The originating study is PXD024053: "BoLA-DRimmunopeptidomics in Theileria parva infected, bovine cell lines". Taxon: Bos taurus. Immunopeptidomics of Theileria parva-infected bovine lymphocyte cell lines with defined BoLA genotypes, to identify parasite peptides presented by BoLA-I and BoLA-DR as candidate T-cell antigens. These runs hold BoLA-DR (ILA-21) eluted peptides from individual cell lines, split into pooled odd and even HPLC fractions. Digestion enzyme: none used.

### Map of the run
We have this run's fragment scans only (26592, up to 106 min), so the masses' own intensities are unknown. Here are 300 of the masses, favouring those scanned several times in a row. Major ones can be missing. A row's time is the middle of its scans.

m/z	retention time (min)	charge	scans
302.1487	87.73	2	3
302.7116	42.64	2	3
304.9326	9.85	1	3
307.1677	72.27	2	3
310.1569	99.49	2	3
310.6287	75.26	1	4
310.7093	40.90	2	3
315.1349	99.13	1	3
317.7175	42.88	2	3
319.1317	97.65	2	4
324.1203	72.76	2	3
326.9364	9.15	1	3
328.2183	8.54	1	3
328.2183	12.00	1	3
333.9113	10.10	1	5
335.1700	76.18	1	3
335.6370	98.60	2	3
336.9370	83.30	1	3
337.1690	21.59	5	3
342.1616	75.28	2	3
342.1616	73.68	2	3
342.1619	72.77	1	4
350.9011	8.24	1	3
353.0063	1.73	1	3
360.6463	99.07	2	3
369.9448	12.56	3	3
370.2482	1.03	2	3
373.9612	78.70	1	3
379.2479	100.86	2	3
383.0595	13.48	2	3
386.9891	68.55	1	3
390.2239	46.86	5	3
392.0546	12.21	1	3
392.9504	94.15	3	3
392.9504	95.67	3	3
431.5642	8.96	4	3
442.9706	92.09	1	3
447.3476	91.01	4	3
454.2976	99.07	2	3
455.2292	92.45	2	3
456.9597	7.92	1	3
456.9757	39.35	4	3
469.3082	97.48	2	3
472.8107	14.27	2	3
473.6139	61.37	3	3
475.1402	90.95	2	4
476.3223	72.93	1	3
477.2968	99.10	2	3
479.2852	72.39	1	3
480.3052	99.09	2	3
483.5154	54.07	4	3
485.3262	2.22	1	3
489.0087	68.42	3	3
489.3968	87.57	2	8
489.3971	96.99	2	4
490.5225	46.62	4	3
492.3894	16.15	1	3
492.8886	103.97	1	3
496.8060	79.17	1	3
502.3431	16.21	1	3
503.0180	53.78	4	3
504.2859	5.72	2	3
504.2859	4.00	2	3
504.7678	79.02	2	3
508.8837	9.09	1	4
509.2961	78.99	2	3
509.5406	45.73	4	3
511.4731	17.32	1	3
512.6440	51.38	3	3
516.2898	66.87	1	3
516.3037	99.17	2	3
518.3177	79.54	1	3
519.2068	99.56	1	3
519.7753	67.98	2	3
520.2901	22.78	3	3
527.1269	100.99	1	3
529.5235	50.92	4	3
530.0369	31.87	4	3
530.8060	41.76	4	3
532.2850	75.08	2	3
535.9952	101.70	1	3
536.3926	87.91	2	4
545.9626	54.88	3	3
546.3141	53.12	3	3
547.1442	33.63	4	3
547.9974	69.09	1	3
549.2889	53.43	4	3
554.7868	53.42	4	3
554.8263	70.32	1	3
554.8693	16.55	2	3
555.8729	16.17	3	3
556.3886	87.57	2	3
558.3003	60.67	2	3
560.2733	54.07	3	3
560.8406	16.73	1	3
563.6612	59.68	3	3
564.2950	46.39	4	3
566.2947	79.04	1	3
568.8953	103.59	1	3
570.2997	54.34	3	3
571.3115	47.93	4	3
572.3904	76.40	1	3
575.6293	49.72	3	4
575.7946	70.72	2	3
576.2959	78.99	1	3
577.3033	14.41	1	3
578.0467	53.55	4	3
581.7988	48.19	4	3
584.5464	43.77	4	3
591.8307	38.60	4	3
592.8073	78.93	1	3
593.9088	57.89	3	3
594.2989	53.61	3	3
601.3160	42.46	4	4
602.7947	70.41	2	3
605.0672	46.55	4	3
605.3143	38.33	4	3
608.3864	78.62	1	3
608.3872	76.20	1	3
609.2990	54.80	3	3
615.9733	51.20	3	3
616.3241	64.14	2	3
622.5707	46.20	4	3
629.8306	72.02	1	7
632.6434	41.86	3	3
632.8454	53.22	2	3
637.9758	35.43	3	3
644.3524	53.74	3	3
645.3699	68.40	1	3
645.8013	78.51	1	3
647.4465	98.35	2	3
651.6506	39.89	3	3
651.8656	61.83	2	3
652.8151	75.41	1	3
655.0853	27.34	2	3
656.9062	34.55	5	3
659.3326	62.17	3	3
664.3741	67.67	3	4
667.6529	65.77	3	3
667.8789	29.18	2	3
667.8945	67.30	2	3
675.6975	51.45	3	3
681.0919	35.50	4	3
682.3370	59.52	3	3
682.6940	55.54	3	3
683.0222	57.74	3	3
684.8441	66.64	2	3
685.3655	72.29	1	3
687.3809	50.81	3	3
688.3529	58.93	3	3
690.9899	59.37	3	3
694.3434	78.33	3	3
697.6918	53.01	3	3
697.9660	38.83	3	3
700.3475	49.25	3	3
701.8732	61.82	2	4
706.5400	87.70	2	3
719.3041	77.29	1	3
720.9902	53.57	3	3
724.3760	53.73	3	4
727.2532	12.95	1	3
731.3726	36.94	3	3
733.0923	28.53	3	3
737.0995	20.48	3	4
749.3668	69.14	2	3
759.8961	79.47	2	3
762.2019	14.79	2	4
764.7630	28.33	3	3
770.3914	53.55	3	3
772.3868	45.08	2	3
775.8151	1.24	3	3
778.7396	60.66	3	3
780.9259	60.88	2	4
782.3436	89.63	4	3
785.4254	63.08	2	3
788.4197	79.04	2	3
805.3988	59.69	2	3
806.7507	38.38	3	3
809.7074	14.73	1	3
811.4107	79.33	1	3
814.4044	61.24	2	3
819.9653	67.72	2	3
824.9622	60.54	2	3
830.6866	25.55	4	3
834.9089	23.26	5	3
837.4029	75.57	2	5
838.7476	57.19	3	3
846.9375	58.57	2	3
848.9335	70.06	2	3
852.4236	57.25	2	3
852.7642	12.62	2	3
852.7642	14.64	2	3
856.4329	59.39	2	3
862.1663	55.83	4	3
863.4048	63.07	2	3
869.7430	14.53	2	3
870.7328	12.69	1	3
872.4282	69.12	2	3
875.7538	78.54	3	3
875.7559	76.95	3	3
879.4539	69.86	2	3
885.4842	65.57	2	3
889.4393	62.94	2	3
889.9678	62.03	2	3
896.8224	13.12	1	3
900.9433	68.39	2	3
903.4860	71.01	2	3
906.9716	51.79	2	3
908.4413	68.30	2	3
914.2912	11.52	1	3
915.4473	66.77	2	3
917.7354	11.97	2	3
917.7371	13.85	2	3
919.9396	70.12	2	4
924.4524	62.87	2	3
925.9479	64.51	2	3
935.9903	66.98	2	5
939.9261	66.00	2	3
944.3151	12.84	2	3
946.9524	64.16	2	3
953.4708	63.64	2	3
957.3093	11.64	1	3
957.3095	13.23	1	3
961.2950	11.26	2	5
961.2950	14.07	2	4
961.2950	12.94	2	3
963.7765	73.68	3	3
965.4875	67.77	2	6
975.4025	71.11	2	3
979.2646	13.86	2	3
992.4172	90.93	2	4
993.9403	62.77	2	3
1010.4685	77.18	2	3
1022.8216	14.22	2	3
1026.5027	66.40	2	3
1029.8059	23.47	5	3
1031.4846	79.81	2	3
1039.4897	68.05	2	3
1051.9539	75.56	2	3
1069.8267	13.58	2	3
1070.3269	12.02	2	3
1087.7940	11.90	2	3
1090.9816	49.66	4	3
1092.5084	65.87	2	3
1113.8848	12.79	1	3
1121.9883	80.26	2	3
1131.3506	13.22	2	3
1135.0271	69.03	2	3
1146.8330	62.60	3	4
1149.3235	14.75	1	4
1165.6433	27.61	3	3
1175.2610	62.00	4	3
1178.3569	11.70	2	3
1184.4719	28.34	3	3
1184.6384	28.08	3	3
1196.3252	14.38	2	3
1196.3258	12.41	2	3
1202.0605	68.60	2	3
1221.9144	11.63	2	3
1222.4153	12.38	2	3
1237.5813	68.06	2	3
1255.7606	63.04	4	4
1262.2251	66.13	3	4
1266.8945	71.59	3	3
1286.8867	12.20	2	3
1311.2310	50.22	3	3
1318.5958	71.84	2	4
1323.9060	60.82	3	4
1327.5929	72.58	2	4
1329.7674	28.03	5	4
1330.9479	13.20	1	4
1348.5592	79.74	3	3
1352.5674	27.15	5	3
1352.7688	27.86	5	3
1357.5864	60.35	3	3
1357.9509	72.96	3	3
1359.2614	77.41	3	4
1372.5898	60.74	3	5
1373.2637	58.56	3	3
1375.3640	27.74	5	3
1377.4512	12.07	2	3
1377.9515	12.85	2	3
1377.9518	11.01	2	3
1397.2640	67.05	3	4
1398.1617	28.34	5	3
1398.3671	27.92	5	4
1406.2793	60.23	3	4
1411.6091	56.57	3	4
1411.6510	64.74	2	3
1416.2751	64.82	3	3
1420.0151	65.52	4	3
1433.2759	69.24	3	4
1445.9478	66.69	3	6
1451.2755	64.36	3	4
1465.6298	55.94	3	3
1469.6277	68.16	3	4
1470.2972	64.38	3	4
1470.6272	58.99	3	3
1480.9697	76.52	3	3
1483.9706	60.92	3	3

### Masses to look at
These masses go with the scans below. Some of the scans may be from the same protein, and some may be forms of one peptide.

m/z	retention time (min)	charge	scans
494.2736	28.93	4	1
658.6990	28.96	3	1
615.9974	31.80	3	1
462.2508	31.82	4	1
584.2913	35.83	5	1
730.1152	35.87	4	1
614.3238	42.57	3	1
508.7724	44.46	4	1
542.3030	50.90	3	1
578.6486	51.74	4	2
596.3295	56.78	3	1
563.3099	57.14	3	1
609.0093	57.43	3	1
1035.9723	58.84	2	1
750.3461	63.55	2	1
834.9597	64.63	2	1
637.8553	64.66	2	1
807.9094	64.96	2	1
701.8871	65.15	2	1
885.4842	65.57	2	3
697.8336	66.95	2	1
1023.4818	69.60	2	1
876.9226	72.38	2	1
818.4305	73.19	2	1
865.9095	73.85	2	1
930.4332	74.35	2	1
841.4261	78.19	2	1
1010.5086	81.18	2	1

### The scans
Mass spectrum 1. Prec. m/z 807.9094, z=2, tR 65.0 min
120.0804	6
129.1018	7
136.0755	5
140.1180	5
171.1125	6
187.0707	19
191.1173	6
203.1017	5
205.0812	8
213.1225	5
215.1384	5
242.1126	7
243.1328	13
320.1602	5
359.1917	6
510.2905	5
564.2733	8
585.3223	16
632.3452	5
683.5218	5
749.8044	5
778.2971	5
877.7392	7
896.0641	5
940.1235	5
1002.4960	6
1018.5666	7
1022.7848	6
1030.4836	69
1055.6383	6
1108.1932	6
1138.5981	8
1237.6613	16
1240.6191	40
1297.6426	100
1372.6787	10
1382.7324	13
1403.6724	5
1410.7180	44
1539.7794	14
Interpreted peaks: {"internal-LG": 171.1125, "y2-H2O": 187.0707, "y2": 205.0812, "a2": 215.1384, "b2": 243.1328, "internal-PLGLE": 510.2905, "b9++": 564.2733, "y6": 585.3223, "b8": 1030.4836, "b10": 1240.6191, "b11": 1297.6426, "y12": 1372.6787, "a12": 1382.7324, "b12": 1410.7180, "b13": 1539.7794}
Peptide matches:
1. LEEELRMEPLGLEG: secure, 99%

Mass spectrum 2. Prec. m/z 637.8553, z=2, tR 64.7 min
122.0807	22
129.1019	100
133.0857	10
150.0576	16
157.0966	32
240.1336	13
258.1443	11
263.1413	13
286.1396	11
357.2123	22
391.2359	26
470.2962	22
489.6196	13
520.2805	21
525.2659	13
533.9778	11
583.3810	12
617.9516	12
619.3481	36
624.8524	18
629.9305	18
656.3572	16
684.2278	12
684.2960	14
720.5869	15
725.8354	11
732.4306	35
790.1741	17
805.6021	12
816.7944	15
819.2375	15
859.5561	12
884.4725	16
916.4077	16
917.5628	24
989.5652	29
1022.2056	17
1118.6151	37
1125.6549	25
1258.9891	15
Interpreted peaks: {"a2": 129.1019, "y1": 150.0576, "b2": 157.0966, "a3": 258.1443, "y2": 263.1413, "b3": 286.1396, "internal-VEK": 357.2123, "y3": 391.2359, "internal-IVEK": 470.2962, "y4": 520.2805, "b6-H2O": 525.2659, "y5": 619.3481, "b7": 656.3572, "y6": 732.4306, "b9": 884.4725, "y9": 989.5652, "y10": 1118.6151, "b11": 1125.6549}
Peptide matches:
1. GVEGSLIVEKIM: secure, 99%

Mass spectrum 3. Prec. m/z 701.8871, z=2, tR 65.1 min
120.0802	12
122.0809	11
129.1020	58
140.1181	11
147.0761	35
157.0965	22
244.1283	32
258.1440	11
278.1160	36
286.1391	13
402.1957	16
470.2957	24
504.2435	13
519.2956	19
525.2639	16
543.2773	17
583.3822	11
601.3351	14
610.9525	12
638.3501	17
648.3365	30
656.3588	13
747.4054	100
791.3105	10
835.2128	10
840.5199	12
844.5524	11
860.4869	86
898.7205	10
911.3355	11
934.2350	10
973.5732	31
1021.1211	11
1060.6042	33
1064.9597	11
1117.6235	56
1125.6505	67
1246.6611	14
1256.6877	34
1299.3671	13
Compared with scan 2, this peptide measures about 128.06 Da heavier. Recurring here: scan 2's b2, b3, b7 and b11. Shifted by that mass: that scan's y1 to 278.1160 (y2 here), y3 to 519.2956 (y4 here), y4 to 648.3365 (y5 here), y5 to 747.4054 (y6 here), y6 to 860.4869 (y7 here).
Interpreted peaks: {"a2": 129.1020, "y1": 147.0761, "b2": 157.0965, "a3": 258.1440, "y2": 278.1160, "b3": 286.1391, "internal-IVEK": 470.2957, "y4": 519.2956, "b6-H2O": 525.2639, "b6": 543.2773, "b7-H2O": 638.3501, "y5": 648.3365, "b7": 656.3588, "y6": 747.4054, "y7": 860.4869, "y8": 973.5732, "y9": 1060.6042, "y10": 1117.6235, "b11": 1125.6505, "y11": 1246.6611, "b12": 1256.6877}
Peptide matches:
1. GVEGSLIVEKIMQ: secure, 99%

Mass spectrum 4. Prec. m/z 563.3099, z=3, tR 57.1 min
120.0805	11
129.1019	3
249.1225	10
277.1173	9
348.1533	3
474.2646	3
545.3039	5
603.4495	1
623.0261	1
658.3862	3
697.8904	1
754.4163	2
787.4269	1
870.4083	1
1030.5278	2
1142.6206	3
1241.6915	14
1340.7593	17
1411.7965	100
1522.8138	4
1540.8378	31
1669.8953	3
Interpreted peaks: {"imm. F": 120.0805, "a2": 249.1225, "b2": 277.1173, "b3": 348.1533, "y4": 474.2646, "y5": 545.3039, "y6": 658.3862, "y13-NH3++": 697.8904, "y7": 787.4269, "b9": 1030.5278, "y10": 1142.6206, "y11": 1241.6915, "y12": 1340.7593, "y13": 1411.7965, "y14": 1540.8378}
Peptide matches:
1. FEAVVRQAELAIERG: secure, 99%

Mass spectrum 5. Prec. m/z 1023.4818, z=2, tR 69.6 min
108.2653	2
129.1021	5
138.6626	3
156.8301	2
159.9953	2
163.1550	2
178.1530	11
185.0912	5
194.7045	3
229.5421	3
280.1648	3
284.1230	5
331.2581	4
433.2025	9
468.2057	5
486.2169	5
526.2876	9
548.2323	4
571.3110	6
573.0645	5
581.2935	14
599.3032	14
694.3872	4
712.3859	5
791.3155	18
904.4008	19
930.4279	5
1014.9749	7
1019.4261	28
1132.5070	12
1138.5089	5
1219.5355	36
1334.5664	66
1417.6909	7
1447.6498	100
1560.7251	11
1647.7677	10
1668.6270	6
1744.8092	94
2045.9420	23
Interpreted peaks: {"internal-PS": 185.0912, "b3-H2O": 284.1230, "y3": 433.2025, "b5-H2O": 468.2057, "b5": 486.2169, "internal-PSILD": 526.2876, "y4": 548.2323, "a6": 571.3110, "b6-H2O": 581.2935, "b6": 599.3032, "b7": 712.3859, "y6": 791.3155, "y7": 904.4008, "y16++": 930.4279, "y8": 1019.4261, "y9": 1132.5070, "y10": 1219.5355, "y11": 1334.5664, "y12": 1447.6498, "y13": 1560.7251, "y14": 1647.7677, "y15": 1744.8092, "precursor": 2045.9420}
Peptide matches:
1. VSDPSILDSLDLNEDERE: secure, 99%

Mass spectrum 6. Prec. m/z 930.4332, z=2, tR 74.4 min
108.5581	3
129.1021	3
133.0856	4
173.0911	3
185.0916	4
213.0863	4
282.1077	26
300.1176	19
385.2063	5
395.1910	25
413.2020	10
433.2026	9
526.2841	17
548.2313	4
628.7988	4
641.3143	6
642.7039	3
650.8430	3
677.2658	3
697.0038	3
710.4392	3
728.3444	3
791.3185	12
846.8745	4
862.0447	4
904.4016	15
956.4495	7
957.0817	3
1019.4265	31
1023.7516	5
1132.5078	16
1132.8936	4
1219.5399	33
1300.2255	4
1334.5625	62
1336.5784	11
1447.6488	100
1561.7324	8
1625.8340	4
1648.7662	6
Relative to scan 5, this peptide measures about 186.10 Da lighter. Recurring here: that scan's y4, y6, y7, y8, y9, y10, y11 and y12. Shifted by that mass: scan 5's b5 to 300.1176 (b3 here), b6 to 413.2020 (b4 here), b7 to 526.2841 (b5 here).
Interpreted peaks: {"a2": 185.0916, "b2": 213.0863, "b3-H2O": 282.1077, "b3": 300.1176, "a4": 385.2063, "b4-H2O": 395.1910, "b4": 413.2020, "y3": 433.2026, "b5": 526.2841, "y4": 548.2313, "b6": 641.3143, "y5": 677.2658, "b7": 728.3444, "y6": 791.3185, "y7": 904.4016, "b9": 956.4495, "y8": 1019.4265, "y9": 1132.5078, "y10": 1219.5399, "y11": 1334.5625, "y12": 1447.6488}
Peptide matches:
1. DPSILDSLDLNEDERE: secure, 99%

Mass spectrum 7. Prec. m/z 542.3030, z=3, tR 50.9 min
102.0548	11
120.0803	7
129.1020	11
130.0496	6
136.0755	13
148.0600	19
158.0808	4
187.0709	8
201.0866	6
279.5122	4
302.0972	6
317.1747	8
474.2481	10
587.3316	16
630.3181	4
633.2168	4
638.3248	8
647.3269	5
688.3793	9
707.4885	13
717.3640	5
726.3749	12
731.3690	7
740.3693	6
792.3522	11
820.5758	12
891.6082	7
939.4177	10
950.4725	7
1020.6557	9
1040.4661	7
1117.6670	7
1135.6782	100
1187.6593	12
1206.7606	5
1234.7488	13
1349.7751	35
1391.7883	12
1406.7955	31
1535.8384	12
Interpreted peaks: {"imm. E": 102.0548, "internal-GE": 187.0709, "y2-H2O": 201.0866, "internal-DGE": 302.0972, "b6": 707.4885, "y14-NH3++": 726.3749, "b7": 820.5758, "b8": 891.6082, "b9": 1020.6557, "b10-H2O": 1117.6670, "b10": 1135.6782, "a11": 1206.7606, "b11": 1234.7488, "b12": 1349.7751, "b13": 1406.7955, "b14": 1535.8384}
Peptide matches:
1. RKPLVIIAEDVDGEA: secure, 99%
Probable second peptide in the scan: MRSVITFDKGGTWE (3+, m/z 542.94): y1 148.0600, b4 474.2481, b5 587.3316, b6 688.3793, y7 792.3522, y8 939.4177, b8 950.4725, y9 1040.4661

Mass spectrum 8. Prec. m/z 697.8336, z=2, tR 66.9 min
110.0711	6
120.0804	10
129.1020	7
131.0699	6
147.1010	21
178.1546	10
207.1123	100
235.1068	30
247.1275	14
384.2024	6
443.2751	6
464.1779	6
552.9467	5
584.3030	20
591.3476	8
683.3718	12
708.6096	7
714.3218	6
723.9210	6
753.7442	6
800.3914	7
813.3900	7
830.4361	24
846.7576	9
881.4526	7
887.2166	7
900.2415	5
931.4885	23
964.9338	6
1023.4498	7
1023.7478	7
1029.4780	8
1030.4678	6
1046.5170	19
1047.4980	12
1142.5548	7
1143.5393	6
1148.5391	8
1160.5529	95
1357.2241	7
Interpreted peaks: {"imm. H": 110.0711, "imm. F": 120.0804, "a2": 207.1123, "b2": 235.1068, "y2": 247.1275, "internal-FVH": 384.2024, "b4": 464.1779, "y5": 584.3030, "y6": 683.3718, "y7": 830.4361, "y8": 931.4885, "b9-H2O": 1029.4780, "b9-NH3": 1030.4678, "y9": 1046.5170, "b9": 1047.4980, "y10-H2O": 1142.5548, "y10-NH3": 1143.5393, "b10": 1148.5391, "y10": 1160.5529}
Peptide matches:
1. SFNDTFVHVTDL: secure, 99%

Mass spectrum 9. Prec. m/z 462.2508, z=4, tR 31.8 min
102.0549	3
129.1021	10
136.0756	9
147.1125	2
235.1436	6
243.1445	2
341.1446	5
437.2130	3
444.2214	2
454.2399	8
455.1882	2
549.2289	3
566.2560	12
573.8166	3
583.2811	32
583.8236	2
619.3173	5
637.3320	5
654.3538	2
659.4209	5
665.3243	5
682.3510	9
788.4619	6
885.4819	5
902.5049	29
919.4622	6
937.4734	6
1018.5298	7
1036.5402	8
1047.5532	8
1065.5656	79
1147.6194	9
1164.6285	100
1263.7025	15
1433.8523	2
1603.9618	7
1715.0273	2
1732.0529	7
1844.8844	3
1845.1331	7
Interpreted peaks: {"imm. E": 102.0549, "y1-H2O": 129.1021, "imm. Y": 136.0756, "y1": 147.1125, "b2": 243.1445, "internal-PNE": 341.1446, "b4-NH3": 437.2130, "b4": 454.2399, "internal-NPNE": 455.1882, "b5-NH3": 566.2560, "y9-H2O++": 573.8166, "b5": 583.2811, "a6": 654.3538, "y5": 659.4209, "b6-NH3": 665.3243, "b6": 682.3510, "y6": 788.4619, "y7-NH3": 885.4819, "y7": 902.5049, "y8-H2O": 1047.5532, "y8": 1065.5656, "y9": 1164.6285, "y10": 1263.7025}
Peptide matches:
1. KNPNEVVYNELRKDK: secure, 99%

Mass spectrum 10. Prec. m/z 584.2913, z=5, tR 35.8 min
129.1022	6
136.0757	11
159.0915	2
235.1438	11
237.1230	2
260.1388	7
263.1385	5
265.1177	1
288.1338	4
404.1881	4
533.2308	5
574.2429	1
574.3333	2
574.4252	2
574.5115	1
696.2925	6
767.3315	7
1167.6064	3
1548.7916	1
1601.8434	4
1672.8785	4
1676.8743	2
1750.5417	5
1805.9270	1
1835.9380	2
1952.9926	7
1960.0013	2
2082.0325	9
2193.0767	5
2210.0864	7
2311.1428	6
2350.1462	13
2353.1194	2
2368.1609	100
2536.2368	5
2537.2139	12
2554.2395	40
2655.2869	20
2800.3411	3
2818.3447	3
Interpreted peaks: {"imm. Y": 136.0757, "imm. W": 159.0915, "a2": 235.1438, "internal-YT-CO": 237.1230, "internal-TW-CO": 260.1388, "b2": 263.1385, "internal-YT": 265.1177, "internal-TW": 288.1338, "y3": 404.1881, "y4": 533.2308, "y5": 696.2925, "y6": 767.3315, "y13": 1548.7916, "y14": 1676.8743, "y15": 1805.9270, "y16": 1952.9926, "y17": 2082.0325, "y18-NH3": 2193.0767, "y18": 2210.0864, "y19": 2311.1428, "y20-H2O": 2350.1462, "y20": 2368.1609, "y21-H2O": 2536.2368, "y21-NH3": 2537.2139, "y21": 2554.2395, "y22": 2655.2869, "y23-H2O": 2800.3411, "y23": 2818.3447}
Peptide matches:
1. VYTWGTQEFEKSKRKNPAAYENDR: secure, 99%

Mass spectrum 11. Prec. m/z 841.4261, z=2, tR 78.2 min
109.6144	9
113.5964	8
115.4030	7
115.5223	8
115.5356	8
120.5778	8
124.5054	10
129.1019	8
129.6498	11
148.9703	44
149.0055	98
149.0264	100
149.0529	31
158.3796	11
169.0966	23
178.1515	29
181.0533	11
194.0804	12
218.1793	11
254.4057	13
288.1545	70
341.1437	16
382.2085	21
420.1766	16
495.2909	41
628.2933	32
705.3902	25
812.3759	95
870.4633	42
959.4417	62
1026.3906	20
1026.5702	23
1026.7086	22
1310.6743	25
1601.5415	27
Interpreted peaks: {"y3": 288.1545, "internal-PDQ": 341.1437, "internal-PGIN": 382.2085, "internal-PGINI": 495.2909, "y6": 628.2933, "b7-H2O": 705.3902, "y8": 812.3759, "b8": 870.4633, "y9": 959.4417}
Peptide matches:
1. EVPGINIFPSPDQPAT: probable, 90%

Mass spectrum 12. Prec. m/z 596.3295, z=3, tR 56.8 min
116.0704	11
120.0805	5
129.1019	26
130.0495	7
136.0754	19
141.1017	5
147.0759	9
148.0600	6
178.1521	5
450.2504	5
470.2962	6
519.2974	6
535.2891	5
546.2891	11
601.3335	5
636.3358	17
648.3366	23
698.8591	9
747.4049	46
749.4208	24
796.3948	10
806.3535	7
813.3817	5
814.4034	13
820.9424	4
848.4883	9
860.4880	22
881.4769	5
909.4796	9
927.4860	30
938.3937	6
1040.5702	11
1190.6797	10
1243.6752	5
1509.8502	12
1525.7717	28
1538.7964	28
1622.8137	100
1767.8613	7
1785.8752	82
Against scan 3, the neutral mass is about 384.21 Da heavier. Recurring here: scan 3's y1, y4, y5, y6 and y7. Shifted by that mass: that scan's b6 to 927.4860 (b10 here), b7 to 1040.5702 (b11 here), b11 to 1509.8502 (b15 here).
Interpreted peaks: {"y1-NH3": 130.0495, "y1": 147.0759, "internal-IVEK": 470.2962, "y4": 519.2974, "y5": 648.3366, "y6": 747.4049, "b9-H2O": 796.3948, "b9": 814.4034, "y7": 860.4880, "b10-H2O": 909.4796, "b10": 927.4860, "b11": 1040.5702, "b15": 1509.8502}
Peptide matches:
1. AKNAGVEGSLIVEKIMQ: probable, 90%
Probable second peptide in the scan: YPEEISSMVLTKMKE (3+, m/z 595.63): y1 148.0600, y4 535.2891, y5 636.3358, y6 749.4208, b7 806.3535, y7 848.4883

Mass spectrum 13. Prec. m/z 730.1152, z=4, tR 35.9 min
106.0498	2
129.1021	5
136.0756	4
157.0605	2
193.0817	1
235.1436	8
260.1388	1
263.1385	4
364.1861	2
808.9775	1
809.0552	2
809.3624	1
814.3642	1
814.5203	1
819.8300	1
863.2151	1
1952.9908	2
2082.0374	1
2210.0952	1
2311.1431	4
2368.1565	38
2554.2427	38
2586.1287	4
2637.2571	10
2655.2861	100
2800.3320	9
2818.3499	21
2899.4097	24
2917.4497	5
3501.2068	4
Same neutral mass as scan 10, at another charge and at about the same time. Shared peaks include that scan's y16, y17, y18, y19, y20, y21, y22 and y23.
Interpreted peaks: {"imm. Y": 136.0756, "a2": 235.1436, "b2": 263.1385, "b3": 364.1861, "y16": 1952.9908, "y17": 2082.0374, "y18": 2210.0952, "y19": 2311.1431, "y20": 2368.1565, "y21": 2554.2427, "y22-H2O": 2637.2571, "y22": 2655.2861, "y23-H2O": 2800.3320, "y23": 2818.3499}
Peptide matches:
1. VYTWGTQEFEKSKRKNPAAYENDR: probable, 90%

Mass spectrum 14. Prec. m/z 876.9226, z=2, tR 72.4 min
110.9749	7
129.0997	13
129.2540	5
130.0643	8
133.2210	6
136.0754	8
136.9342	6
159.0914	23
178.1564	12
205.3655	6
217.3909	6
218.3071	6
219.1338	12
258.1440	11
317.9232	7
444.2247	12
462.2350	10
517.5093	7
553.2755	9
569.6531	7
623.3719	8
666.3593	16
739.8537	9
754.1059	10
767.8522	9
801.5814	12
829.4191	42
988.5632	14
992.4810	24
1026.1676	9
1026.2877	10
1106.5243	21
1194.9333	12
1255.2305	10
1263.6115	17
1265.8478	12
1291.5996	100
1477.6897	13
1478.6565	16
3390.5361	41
Interpreted peaks: {"imm. Y": 136.0754, "imm. W": 159.0914, "y2": 219.1338, "y3-H2O": 258.1440, "y4-H2O": 444.2247, "y4": 462.2350, "b5": 553.2755, "b6": 666.3593, "b13++": 767.8522, "b7": 829.4191, "b8": 992.4810, "b9": 1106.5243, "a11": 1263.6115, "b11": 1291.5996, "b12": 1477.6897}
Peptide matches:
1. (pyro)-QGRVEIYYNGQWGTV: secure, 99%

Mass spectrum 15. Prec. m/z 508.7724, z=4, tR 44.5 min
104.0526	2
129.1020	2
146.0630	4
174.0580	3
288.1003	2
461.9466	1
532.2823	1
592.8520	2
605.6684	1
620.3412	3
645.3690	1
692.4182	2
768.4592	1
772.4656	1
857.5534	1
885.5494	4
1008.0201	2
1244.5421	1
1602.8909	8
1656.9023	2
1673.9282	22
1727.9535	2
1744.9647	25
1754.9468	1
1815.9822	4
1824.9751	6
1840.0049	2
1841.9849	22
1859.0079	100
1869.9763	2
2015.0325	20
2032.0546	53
Interpreted peaks: {"imm. M": 104.0526, "a1": 146.0630, "b1": 174.0580, "b2": 288.1003, "y18+++": 620.3412, "y15": 1602.8909, "y16-NH3": 1656.9023, "y16": 1673.9282, "y17-NH3": 1727.9535, "y17": 1744.9647, "y18-NH3": 1841.9849, "y18": 1859.0079, "precursor": 2032.0546}
Peptide matches:
1. (ac)-MNAAGVRMVVTRARSRGTG: uncertain, 60%

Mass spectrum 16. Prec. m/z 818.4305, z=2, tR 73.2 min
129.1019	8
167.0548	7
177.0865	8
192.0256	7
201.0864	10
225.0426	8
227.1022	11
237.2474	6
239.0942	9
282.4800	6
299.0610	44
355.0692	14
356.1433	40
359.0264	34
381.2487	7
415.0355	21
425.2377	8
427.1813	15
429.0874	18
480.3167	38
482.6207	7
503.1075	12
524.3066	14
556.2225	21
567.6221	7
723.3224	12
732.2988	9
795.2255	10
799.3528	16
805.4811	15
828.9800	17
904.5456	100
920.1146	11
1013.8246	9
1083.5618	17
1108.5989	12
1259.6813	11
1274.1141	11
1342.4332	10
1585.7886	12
Interpreted peaks: {"y2": 177.0865, "internal-PEE": 356.1433, "b4": 381.2487, "internal-VPVE": 425.2377, "internal-PEEA": 427.1813, "b5": 480.3167, "internal-PEEAE": 556.2225, "y7": 732.2988, "b8": 805.4811, "b9": 904.5456, "b12": 1259.6813}
Peptide matches:
1. VPALVPVEVPEEAEAS: probable, 90%

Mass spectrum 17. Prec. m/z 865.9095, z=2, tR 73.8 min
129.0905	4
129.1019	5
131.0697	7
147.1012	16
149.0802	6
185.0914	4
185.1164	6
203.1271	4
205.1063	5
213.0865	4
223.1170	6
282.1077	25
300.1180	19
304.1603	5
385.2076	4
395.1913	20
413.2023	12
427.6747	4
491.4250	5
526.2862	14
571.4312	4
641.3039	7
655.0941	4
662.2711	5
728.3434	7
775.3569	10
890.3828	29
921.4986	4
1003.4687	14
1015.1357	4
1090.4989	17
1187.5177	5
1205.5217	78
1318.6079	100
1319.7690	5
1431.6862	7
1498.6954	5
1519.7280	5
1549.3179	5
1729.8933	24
Against scan 6, the neutral mass is about 129.05 Da lighter. Recurring here: that scan's b2, b3, b4, b5 and b7. Shifted by that mass: that scan's y3 to 304.1603 (y2 here), y6 to 662.2711 (y5 here), y7 to 775.3569 (y6 here), y8 to 890.3828 (y7 here), y9 to 1003.4687 (y8 here).
Interpreted peaks: {"a2": 185.0914, "b2": 213.0865, "b3-H2O": 282.1077, "b3": 300.1180, "y2": 304.1603, "a4": 385.2076, "b4-H2O": 395.1913, "b4": 413.2023, "b5": 526.2862, "y5": 662.2711, "b7": 728.3434, "y6": 775.3569, "y7": 890.3828, "y8": 1003.4687, "y9": 1090.4989, "y10-H2O": 1187.5177, "y10": 1205.5217, "y11": 1318.6079, "y12": 1431.6862}
Peptide matches:
1. DPSILDSLDLNEDER: secure, 99%

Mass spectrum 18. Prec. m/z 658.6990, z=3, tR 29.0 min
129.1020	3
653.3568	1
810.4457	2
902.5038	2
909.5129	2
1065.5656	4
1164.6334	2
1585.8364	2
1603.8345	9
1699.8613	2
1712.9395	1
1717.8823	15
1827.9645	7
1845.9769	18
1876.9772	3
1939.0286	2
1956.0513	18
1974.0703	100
Compared with scan 9, the neutral mass is about 128.10 Da heavier. Shared peaks include scan 9's y7, y8 and y9. Moved by the same mass: that scan's b6 to 810.4457 (b7 here).
Interpreted peaks: {"b2++": 129.1020, "b7": 810.4457, "y7": 902.5038, "b8": 909.5129, "y8": 1065.5656, "y9": 1164.6334, "y13-H2O": 1585.8364, "y13": 1603.8345, "y14-H2O": 1699.8613, "b14": 1712.9395, "y14": 1717.8823, "b15": 1827.9645, "y15": 1845.9769, "precursor": 1974.0703}
Peptide matches:
1. KKNPNEVVYNELRKDK: secure, 99%

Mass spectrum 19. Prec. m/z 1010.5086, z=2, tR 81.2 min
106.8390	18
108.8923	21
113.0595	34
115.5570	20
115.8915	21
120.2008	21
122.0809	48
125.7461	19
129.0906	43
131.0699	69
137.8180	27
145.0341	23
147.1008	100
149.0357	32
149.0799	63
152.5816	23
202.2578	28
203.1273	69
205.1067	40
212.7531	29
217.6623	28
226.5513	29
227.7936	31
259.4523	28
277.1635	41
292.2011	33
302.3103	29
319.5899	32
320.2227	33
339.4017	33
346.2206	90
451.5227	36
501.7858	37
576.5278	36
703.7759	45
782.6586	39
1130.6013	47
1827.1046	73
Interpreted peaks: none made
Peptide matches: no peptide assigned

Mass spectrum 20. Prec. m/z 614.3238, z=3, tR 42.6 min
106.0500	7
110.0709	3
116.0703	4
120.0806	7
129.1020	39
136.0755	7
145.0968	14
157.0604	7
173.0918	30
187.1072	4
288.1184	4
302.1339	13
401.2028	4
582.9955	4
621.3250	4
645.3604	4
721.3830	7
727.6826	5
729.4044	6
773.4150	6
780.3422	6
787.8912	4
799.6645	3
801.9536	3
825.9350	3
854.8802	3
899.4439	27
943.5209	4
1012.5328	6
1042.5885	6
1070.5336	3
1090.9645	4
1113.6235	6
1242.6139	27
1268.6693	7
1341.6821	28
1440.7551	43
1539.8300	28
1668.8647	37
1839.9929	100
Interpreted peaks: {"a2": 145.0968, "b2": 173.0918, "y3": 288.1184, "b3": 302.1339, "b4": 401.2028, "b15-H2O++": 825.9350, "y8": 899.4439, "y9": 1012.5328, "y11": 1242.6139, "y12": 1341.6821, "y13": 1440.7551, "y14": 1539.8300, "b15": 1668.8647}
Peptide matches:
1. TAEVVVTEIPKEEKDPG: secure, 99%

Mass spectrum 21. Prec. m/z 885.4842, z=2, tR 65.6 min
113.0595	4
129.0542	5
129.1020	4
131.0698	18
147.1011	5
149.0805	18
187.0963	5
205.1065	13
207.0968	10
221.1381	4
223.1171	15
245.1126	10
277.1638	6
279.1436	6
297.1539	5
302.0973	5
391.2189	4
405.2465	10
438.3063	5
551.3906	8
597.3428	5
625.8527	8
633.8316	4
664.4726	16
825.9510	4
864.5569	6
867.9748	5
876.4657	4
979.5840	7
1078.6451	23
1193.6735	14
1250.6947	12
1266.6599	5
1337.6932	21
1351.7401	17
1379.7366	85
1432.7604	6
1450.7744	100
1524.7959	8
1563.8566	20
Interpreted peaks: {"y2": 207.0968, "internal-DGE": 302.0973, "y4": 391.2189, "b4": 438.3063, "b5": 551.3906, "b11++": 597.3428, "b12++": 625.8527, "b6": 664.4726, "b16++": 825.9510, "b8": 864.5569, "precursor-H2O++": 876.4657, "b9": 979.5840, "b10": 1078.6451, "b11": 1193.6735, "b12": 1250.6947, "a13": 1351.7401, "b13": 1379.7366, "b14-H2O": 1432.7604, "b14": 1450.7744, "b15": 1563.8566}
Peptide matches:
1. KPLVIIAEDVDGEALST: secure, 99%

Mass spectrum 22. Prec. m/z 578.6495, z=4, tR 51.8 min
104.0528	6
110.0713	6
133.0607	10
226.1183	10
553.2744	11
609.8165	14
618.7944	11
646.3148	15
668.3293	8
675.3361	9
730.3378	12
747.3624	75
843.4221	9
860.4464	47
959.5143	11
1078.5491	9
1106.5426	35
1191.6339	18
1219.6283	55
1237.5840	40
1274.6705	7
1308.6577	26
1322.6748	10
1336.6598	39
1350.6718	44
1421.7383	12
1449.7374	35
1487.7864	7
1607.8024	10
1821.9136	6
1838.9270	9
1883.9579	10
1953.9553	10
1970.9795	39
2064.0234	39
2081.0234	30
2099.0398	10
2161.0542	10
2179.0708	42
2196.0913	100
Interpreted peaks: none made
Peptide matches: no peptide assigned

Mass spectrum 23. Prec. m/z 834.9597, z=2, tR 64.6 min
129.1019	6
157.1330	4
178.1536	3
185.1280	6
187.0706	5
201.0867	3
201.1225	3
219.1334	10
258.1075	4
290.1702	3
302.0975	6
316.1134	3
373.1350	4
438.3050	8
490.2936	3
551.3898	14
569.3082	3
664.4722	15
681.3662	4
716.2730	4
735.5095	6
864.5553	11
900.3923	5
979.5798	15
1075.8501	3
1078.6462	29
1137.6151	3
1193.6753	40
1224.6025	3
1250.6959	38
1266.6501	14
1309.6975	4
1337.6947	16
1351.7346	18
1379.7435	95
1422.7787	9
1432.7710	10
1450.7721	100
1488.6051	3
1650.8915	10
Relative to scan 21, this peptide measures about 101.05 Da lighter. The peaks in common include scan 21's b6, b8, b9, b10, b11, b12, b13 and b14. Moved by the same mass: scan 21's y4 to 290.1702 (y3 here).
Interpreted peaks: {"internal-IA-CO": 157.1330, "internal-IA": 185.1280, "internal-GE": 187.0706, "internal-AE": 201.0867, "y2-H2O": 201.1225, "y2": 219.1334, "internal-GEA": 258.1075, "y3": 290.1702, "internal-DGE": 302.0975, "internal-AED": 316.1134, "internal-DGEA": 373.1350, "b4": 438.3050, "b9++": 490.2936, "b5": 551.3898, "b6": 664.4722, "b13-H2O++": 681.3662, "b7": 735.5095, "b8": 864.5553, "b9": 979.5798, "b10": 1078.6462, "b11": 1193.6753, "b12": 1250.6959, "a13": 1351.7346, "b13": 1379.7435, "a14": 1422.7787, "b14-H2O": 1432.7710, "b14": 1450.7721}
Peptide matches:
1. KPLVIIAEDVDGEALS: secure, 99%

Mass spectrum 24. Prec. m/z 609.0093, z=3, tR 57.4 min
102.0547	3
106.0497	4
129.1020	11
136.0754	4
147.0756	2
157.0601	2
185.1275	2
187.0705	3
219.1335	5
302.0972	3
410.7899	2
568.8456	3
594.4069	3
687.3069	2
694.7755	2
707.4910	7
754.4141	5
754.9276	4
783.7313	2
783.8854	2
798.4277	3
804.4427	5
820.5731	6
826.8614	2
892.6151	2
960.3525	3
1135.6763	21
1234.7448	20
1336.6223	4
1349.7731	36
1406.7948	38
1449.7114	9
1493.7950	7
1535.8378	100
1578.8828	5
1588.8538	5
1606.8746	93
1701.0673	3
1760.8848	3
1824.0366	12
Compared with scan 23, the neutral mass is about 156.10 Da heavier. The peaks in common include scan 23's y2. Shifted by that mass: that scan's b4 to 594.4069 (b5 here), b5 to 707.4910 (b6 here), b6 to 820.5731 (b7 here), b9 to 1135.6763 (b10 here), b10 to 1234.7448 (b11 here).
Interpreted peaks: {"imm. E": 102.0547, "y1": 106.0497, "internal-IA": 185.1275, "internal-GE": 187.0705, "y2": 219.1335, "internal-DGE": 302.0972, "b7++": 410.7899, "b5": 594.4069, "b6": 707.4910, "b7": 820.5731, "b10": 1135.6763, "b11": 1234.7448, "b12": 1349.7731, "b13": 1406.7948, "b14": 1535.8378, "a15": 1578.8828, "b15-H2O": 1588.8538, "b15": 1606.8746}
Peptide matches:
1. RKPLVIIAEDVDGEALS: secure, 99%

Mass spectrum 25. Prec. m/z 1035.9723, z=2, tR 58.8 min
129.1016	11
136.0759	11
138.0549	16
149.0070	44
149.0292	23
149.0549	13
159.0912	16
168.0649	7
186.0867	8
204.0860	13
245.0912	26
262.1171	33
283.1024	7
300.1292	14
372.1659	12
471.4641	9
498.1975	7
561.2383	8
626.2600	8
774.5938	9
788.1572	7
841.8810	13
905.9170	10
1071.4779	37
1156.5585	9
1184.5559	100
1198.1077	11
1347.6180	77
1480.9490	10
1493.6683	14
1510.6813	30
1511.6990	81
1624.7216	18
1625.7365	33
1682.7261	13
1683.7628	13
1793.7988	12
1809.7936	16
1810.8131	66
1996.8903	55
Interpreted peaks: {"imm. Y": 136.0759, "imm. W": 159.0912, "internal-AN": 186.0867, "y2": 262.1171, "internal-NQG": 300.1292, "y3-H2O": 372.1659, "internal-YYNG": 498.1975, "y5": 561.2383, "b11": 1071.4779, "a12": 1156.5585, "b12": 1184.5559, "b13": 1347.6180, "b14-NH3": 1493.6683, "b14": 1510.6813, "b15": 1624.7216, "b15 isotope": 1625.7365, "y14": 1683.7628, "b17": 1809.7936}
Peptide matches:
1. DGGSANQGRVEIYYNGQWG: probable, 90%

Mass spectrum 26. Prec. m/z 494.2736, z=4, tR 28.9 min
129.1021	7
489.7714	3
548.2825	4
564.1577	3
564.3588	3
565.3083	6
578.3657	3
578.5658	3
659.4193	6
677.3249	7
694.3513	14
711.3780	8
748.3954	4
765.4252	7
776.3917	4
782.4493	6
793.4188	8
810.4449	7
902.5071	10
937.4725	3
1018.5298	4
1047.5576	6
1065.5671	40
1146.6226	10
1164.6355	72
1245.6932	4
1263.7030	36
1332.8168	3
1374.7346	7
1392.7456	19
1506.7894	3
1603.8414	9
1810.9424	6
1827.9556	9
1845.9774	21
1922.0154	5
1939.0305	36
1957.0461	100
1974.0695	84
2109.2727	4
The same neutral mass as scan 18, at another charge and at about the same time. Shared peaks include that scan's b2++, b7, b15, y7, y8, y9, y13 and y15.
Interpreted peaks: {"b2++": 129.1021, "precursor-H2O++++": 489.7714, "b5-NH3": 565.3083, "y5": 659.4193, "b6-NH3": 694.3513, "b6": 711.3780, "a7": 782.4493, "b7-NH3": 793.4188, "b7": 810.4449, "y7": 902.5071, "y8-H2O": 1047.5576, "y8": 1065.5671, "y9-H2O": 1146.6226, "y9": 1164.6355, "y10-H2O": 1245.6932, "y10": 1263.7030, "y11-H2O": 1374.7346, "y11": 1392.7456, "y12": 1506.7894, "y13": 1603.8414, "b15-NH3": 1810.9424, "b15": 1827.9556, "y15": 1845.9774, "precursor": 1974.0695}
Peptide matches:
1. KKNPNEVVYNELRKDK: secure, 99%

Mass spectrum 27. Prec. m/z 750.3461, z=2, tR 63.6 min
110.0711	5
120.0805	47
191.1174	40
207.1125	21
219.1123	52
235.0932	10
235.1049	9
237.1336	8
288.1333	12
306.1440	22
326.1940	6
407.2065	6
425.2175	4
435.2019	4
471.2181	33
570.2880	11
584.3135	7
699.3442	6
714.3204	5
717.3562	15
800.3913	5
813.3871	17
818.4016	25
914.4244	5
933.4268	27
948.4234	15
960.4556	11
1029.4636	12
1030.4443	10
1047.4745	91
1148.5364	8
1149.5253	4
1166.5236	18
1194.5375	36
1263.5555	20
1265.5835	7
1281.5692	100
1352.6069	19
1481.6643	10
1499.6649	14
Interpreted peaks: {"imm. H": 110.0711, "imm. F": 120.0805, "a2": 191.1174, "internal-SF-CO": 207.1125, "b2": 219.1123, "y2": 235.0932, "internal-SF": 235.1049, "internal-VH": 237.1336, "b3-H2O": 288.1333, "b3": 306.1440, "b4-H2O": 435.2019, "y4": 471.2181, "y5": 570.2880, "y6-H2O": 699.3442, "y6": 717.3562, "y7-H2O": 800.3913, "y7": 818.4016, "y8": 933.4268, "b9": 1029.4636, "y9-NH3": 1030.4443, "y9": 1047.4745, "b10": 1166.5236, "y10": 1194.5375, "y11-H2O": 1263.5555, "b11": 1265.5835, "y11": 1281.5692, "y12": 1352.6069}
Peptide matches:
1. FASFNDTFVHVTD: secure, 99%

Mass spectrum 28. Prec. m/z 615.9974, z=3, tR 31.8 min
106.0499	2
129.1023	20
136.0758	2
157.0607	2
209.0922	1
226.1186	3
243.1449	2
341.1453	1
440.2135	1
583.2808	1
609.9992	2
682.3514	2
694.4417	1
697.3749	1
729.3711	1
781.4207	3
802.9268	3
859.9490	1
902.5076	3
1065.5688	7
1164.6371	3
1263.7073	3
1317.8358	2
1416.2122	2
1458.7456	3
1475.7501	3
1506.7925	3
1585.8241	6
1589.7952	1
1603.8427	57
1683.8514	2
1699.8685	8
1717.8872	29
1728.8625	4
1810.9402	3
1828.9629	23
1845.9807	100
The same neutral mass as scan 9, in a different charge state and at about the same time. Shared peaks include scan 9's b2, b5, b6, y7, y8, y9 and y10.
Interpreted peaks: {"y1-H2O": 129.1023, "imm. Y": 136.0758, "b2-NH3": 226.1186, "b2": 243.1449, "internal-PNE": 341.1453, "internal-PNEV": 440.2135, "b5": 583.2808, "precursor-H2O+++": 609.9992, "b6": 682.3514, "b7": 781.4207, "y7": 902.5076, "y8": 1065.5688, "y9": 1164.6371, "y10": 1263.7073, "y12": 1506.7925, "y13-H2O": 1585.8241, "y13": 1603.8427, "b14": 1699.8685, "y14": 1717.8872, "precursor": 1845.9807}
Peptide matches:
1. KNPNEVVYNELRKDK: secure, 99%

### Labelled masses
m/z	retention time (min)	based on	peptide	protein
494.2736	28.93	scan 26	KKNPNEVVYNELRKDK	CD247
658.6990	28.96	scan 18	KKNPNEVVYNELRKDK	CD247
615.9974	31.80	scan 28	KNPNEVVYNELRKDK	CD247
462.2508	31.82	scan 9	KNPNEVVYNELRKDK	CD247
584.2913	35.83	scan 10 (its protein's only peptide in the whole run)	VYTWGTQEFEKSKRKNPAAYENDR	UQCRQ (rests on one peptide)
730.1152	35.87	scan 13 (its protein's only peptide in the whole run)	VYTWGTQEFEKSKRKNPAAYENDR	UQCRQ (rests on one peptide)
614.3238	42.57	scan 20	TAEVVVTEIPKEEKDPG	HSPD1
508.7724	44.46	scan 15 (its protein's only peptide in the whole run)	(ac)-MNAAGVRMVVTRARSRGTG (uncertain)	NTHL1, if the peptide is right (rests on one peptide)
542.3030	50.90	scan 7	RKPLVIIAEDVDGEA	HSPD1
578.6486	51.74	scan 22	unknown	-
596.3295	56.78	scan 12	AKNAGVEGSLIVEKIMQ	HSPD1
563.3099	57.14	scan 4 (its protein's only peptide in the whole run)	FEAVVRQAELAIERG	PI4K2A (rests on one peptide)
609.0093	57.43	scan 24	RKPLVIIAEDVDGEALS	HSPD1
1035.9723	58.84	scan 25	DGGSANQGRVEIYYNGQWG	LGALS3BP
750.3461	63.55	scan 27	FASFNDTFVHVTD	RPS14
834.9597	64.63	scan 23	KPLVIIAEDVDGEALS	HSPD1
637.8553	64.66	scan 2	GVEGSLIVEKIM	HSPD1
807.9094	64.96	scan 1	LEEELRMEPLGLEG	CRTC2
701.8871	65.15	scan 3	GVEGSLIVEKIMQ	HSPD1
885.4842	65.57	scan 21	KPLVIIAEDVDGEALST	HSPD1
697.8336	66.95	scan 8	SFNDTFVHVTDL	RPS14
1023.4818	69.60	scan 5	VSDPSILDSLDLNEDERE	EIF2S1
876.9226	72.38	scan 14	(pyro)-QGRVEIYYNGQWGTV	LGALS3BP
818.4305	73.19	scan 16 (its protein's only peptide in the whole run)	VPALVPVEVPEEAEAS	NISCH (rests on one peptide)
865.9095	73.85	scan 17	DPSILDSLDLNEDER	EIF2S1
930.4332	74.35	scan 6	DPSILDSLDLNEDERE	EIF2S1
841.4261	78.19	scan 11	EVPGINIFPSPDQPAT	CRTC2
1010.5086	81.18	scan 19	unknown	-

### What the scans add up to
- Scans 1 and 11: 2 peptides of CREB-regulated transcription coactivator 2 (CRTC2, Q08E26). These scans cover residues 246-261 and 654-667 of its 693 residues.
- Scans 2, 3, 7, 12, 20, 21, 23 and 24: 8 peptides of 60 kDa heat shock protein, mitochondrial (HSPD1, P31081). These scans cover residues 268-285, 480-496 and 541-557 of its 573 residues.
- Scans 5, 6 and 17: 3 peptides of Eukaryotic translation initiation factor 2 subunit 1 (EIF2S1, P68102). These scans cover residues 157-174 of its 315 residues.
- Scans 8 and 27: 2 peptides of Small ribosomal subunit protein uS11 (RPS14, A0A3Q1MCJ7). These scans cover residues 34-47 of its 165 residues.
- Scans 9, 18, 26 and 28: 2 peptides of T-cell surface glycoprotein CD3 zeta chain (CD247, Q0VCU4). These scans cover residues 103-118 of its 166 residues.
- Scans 14 and 25: 2 peptides of Galectin-3-binding protein (LGALS3BP, A7E3W2). These scans cover residues 28-48 of its 555 residues.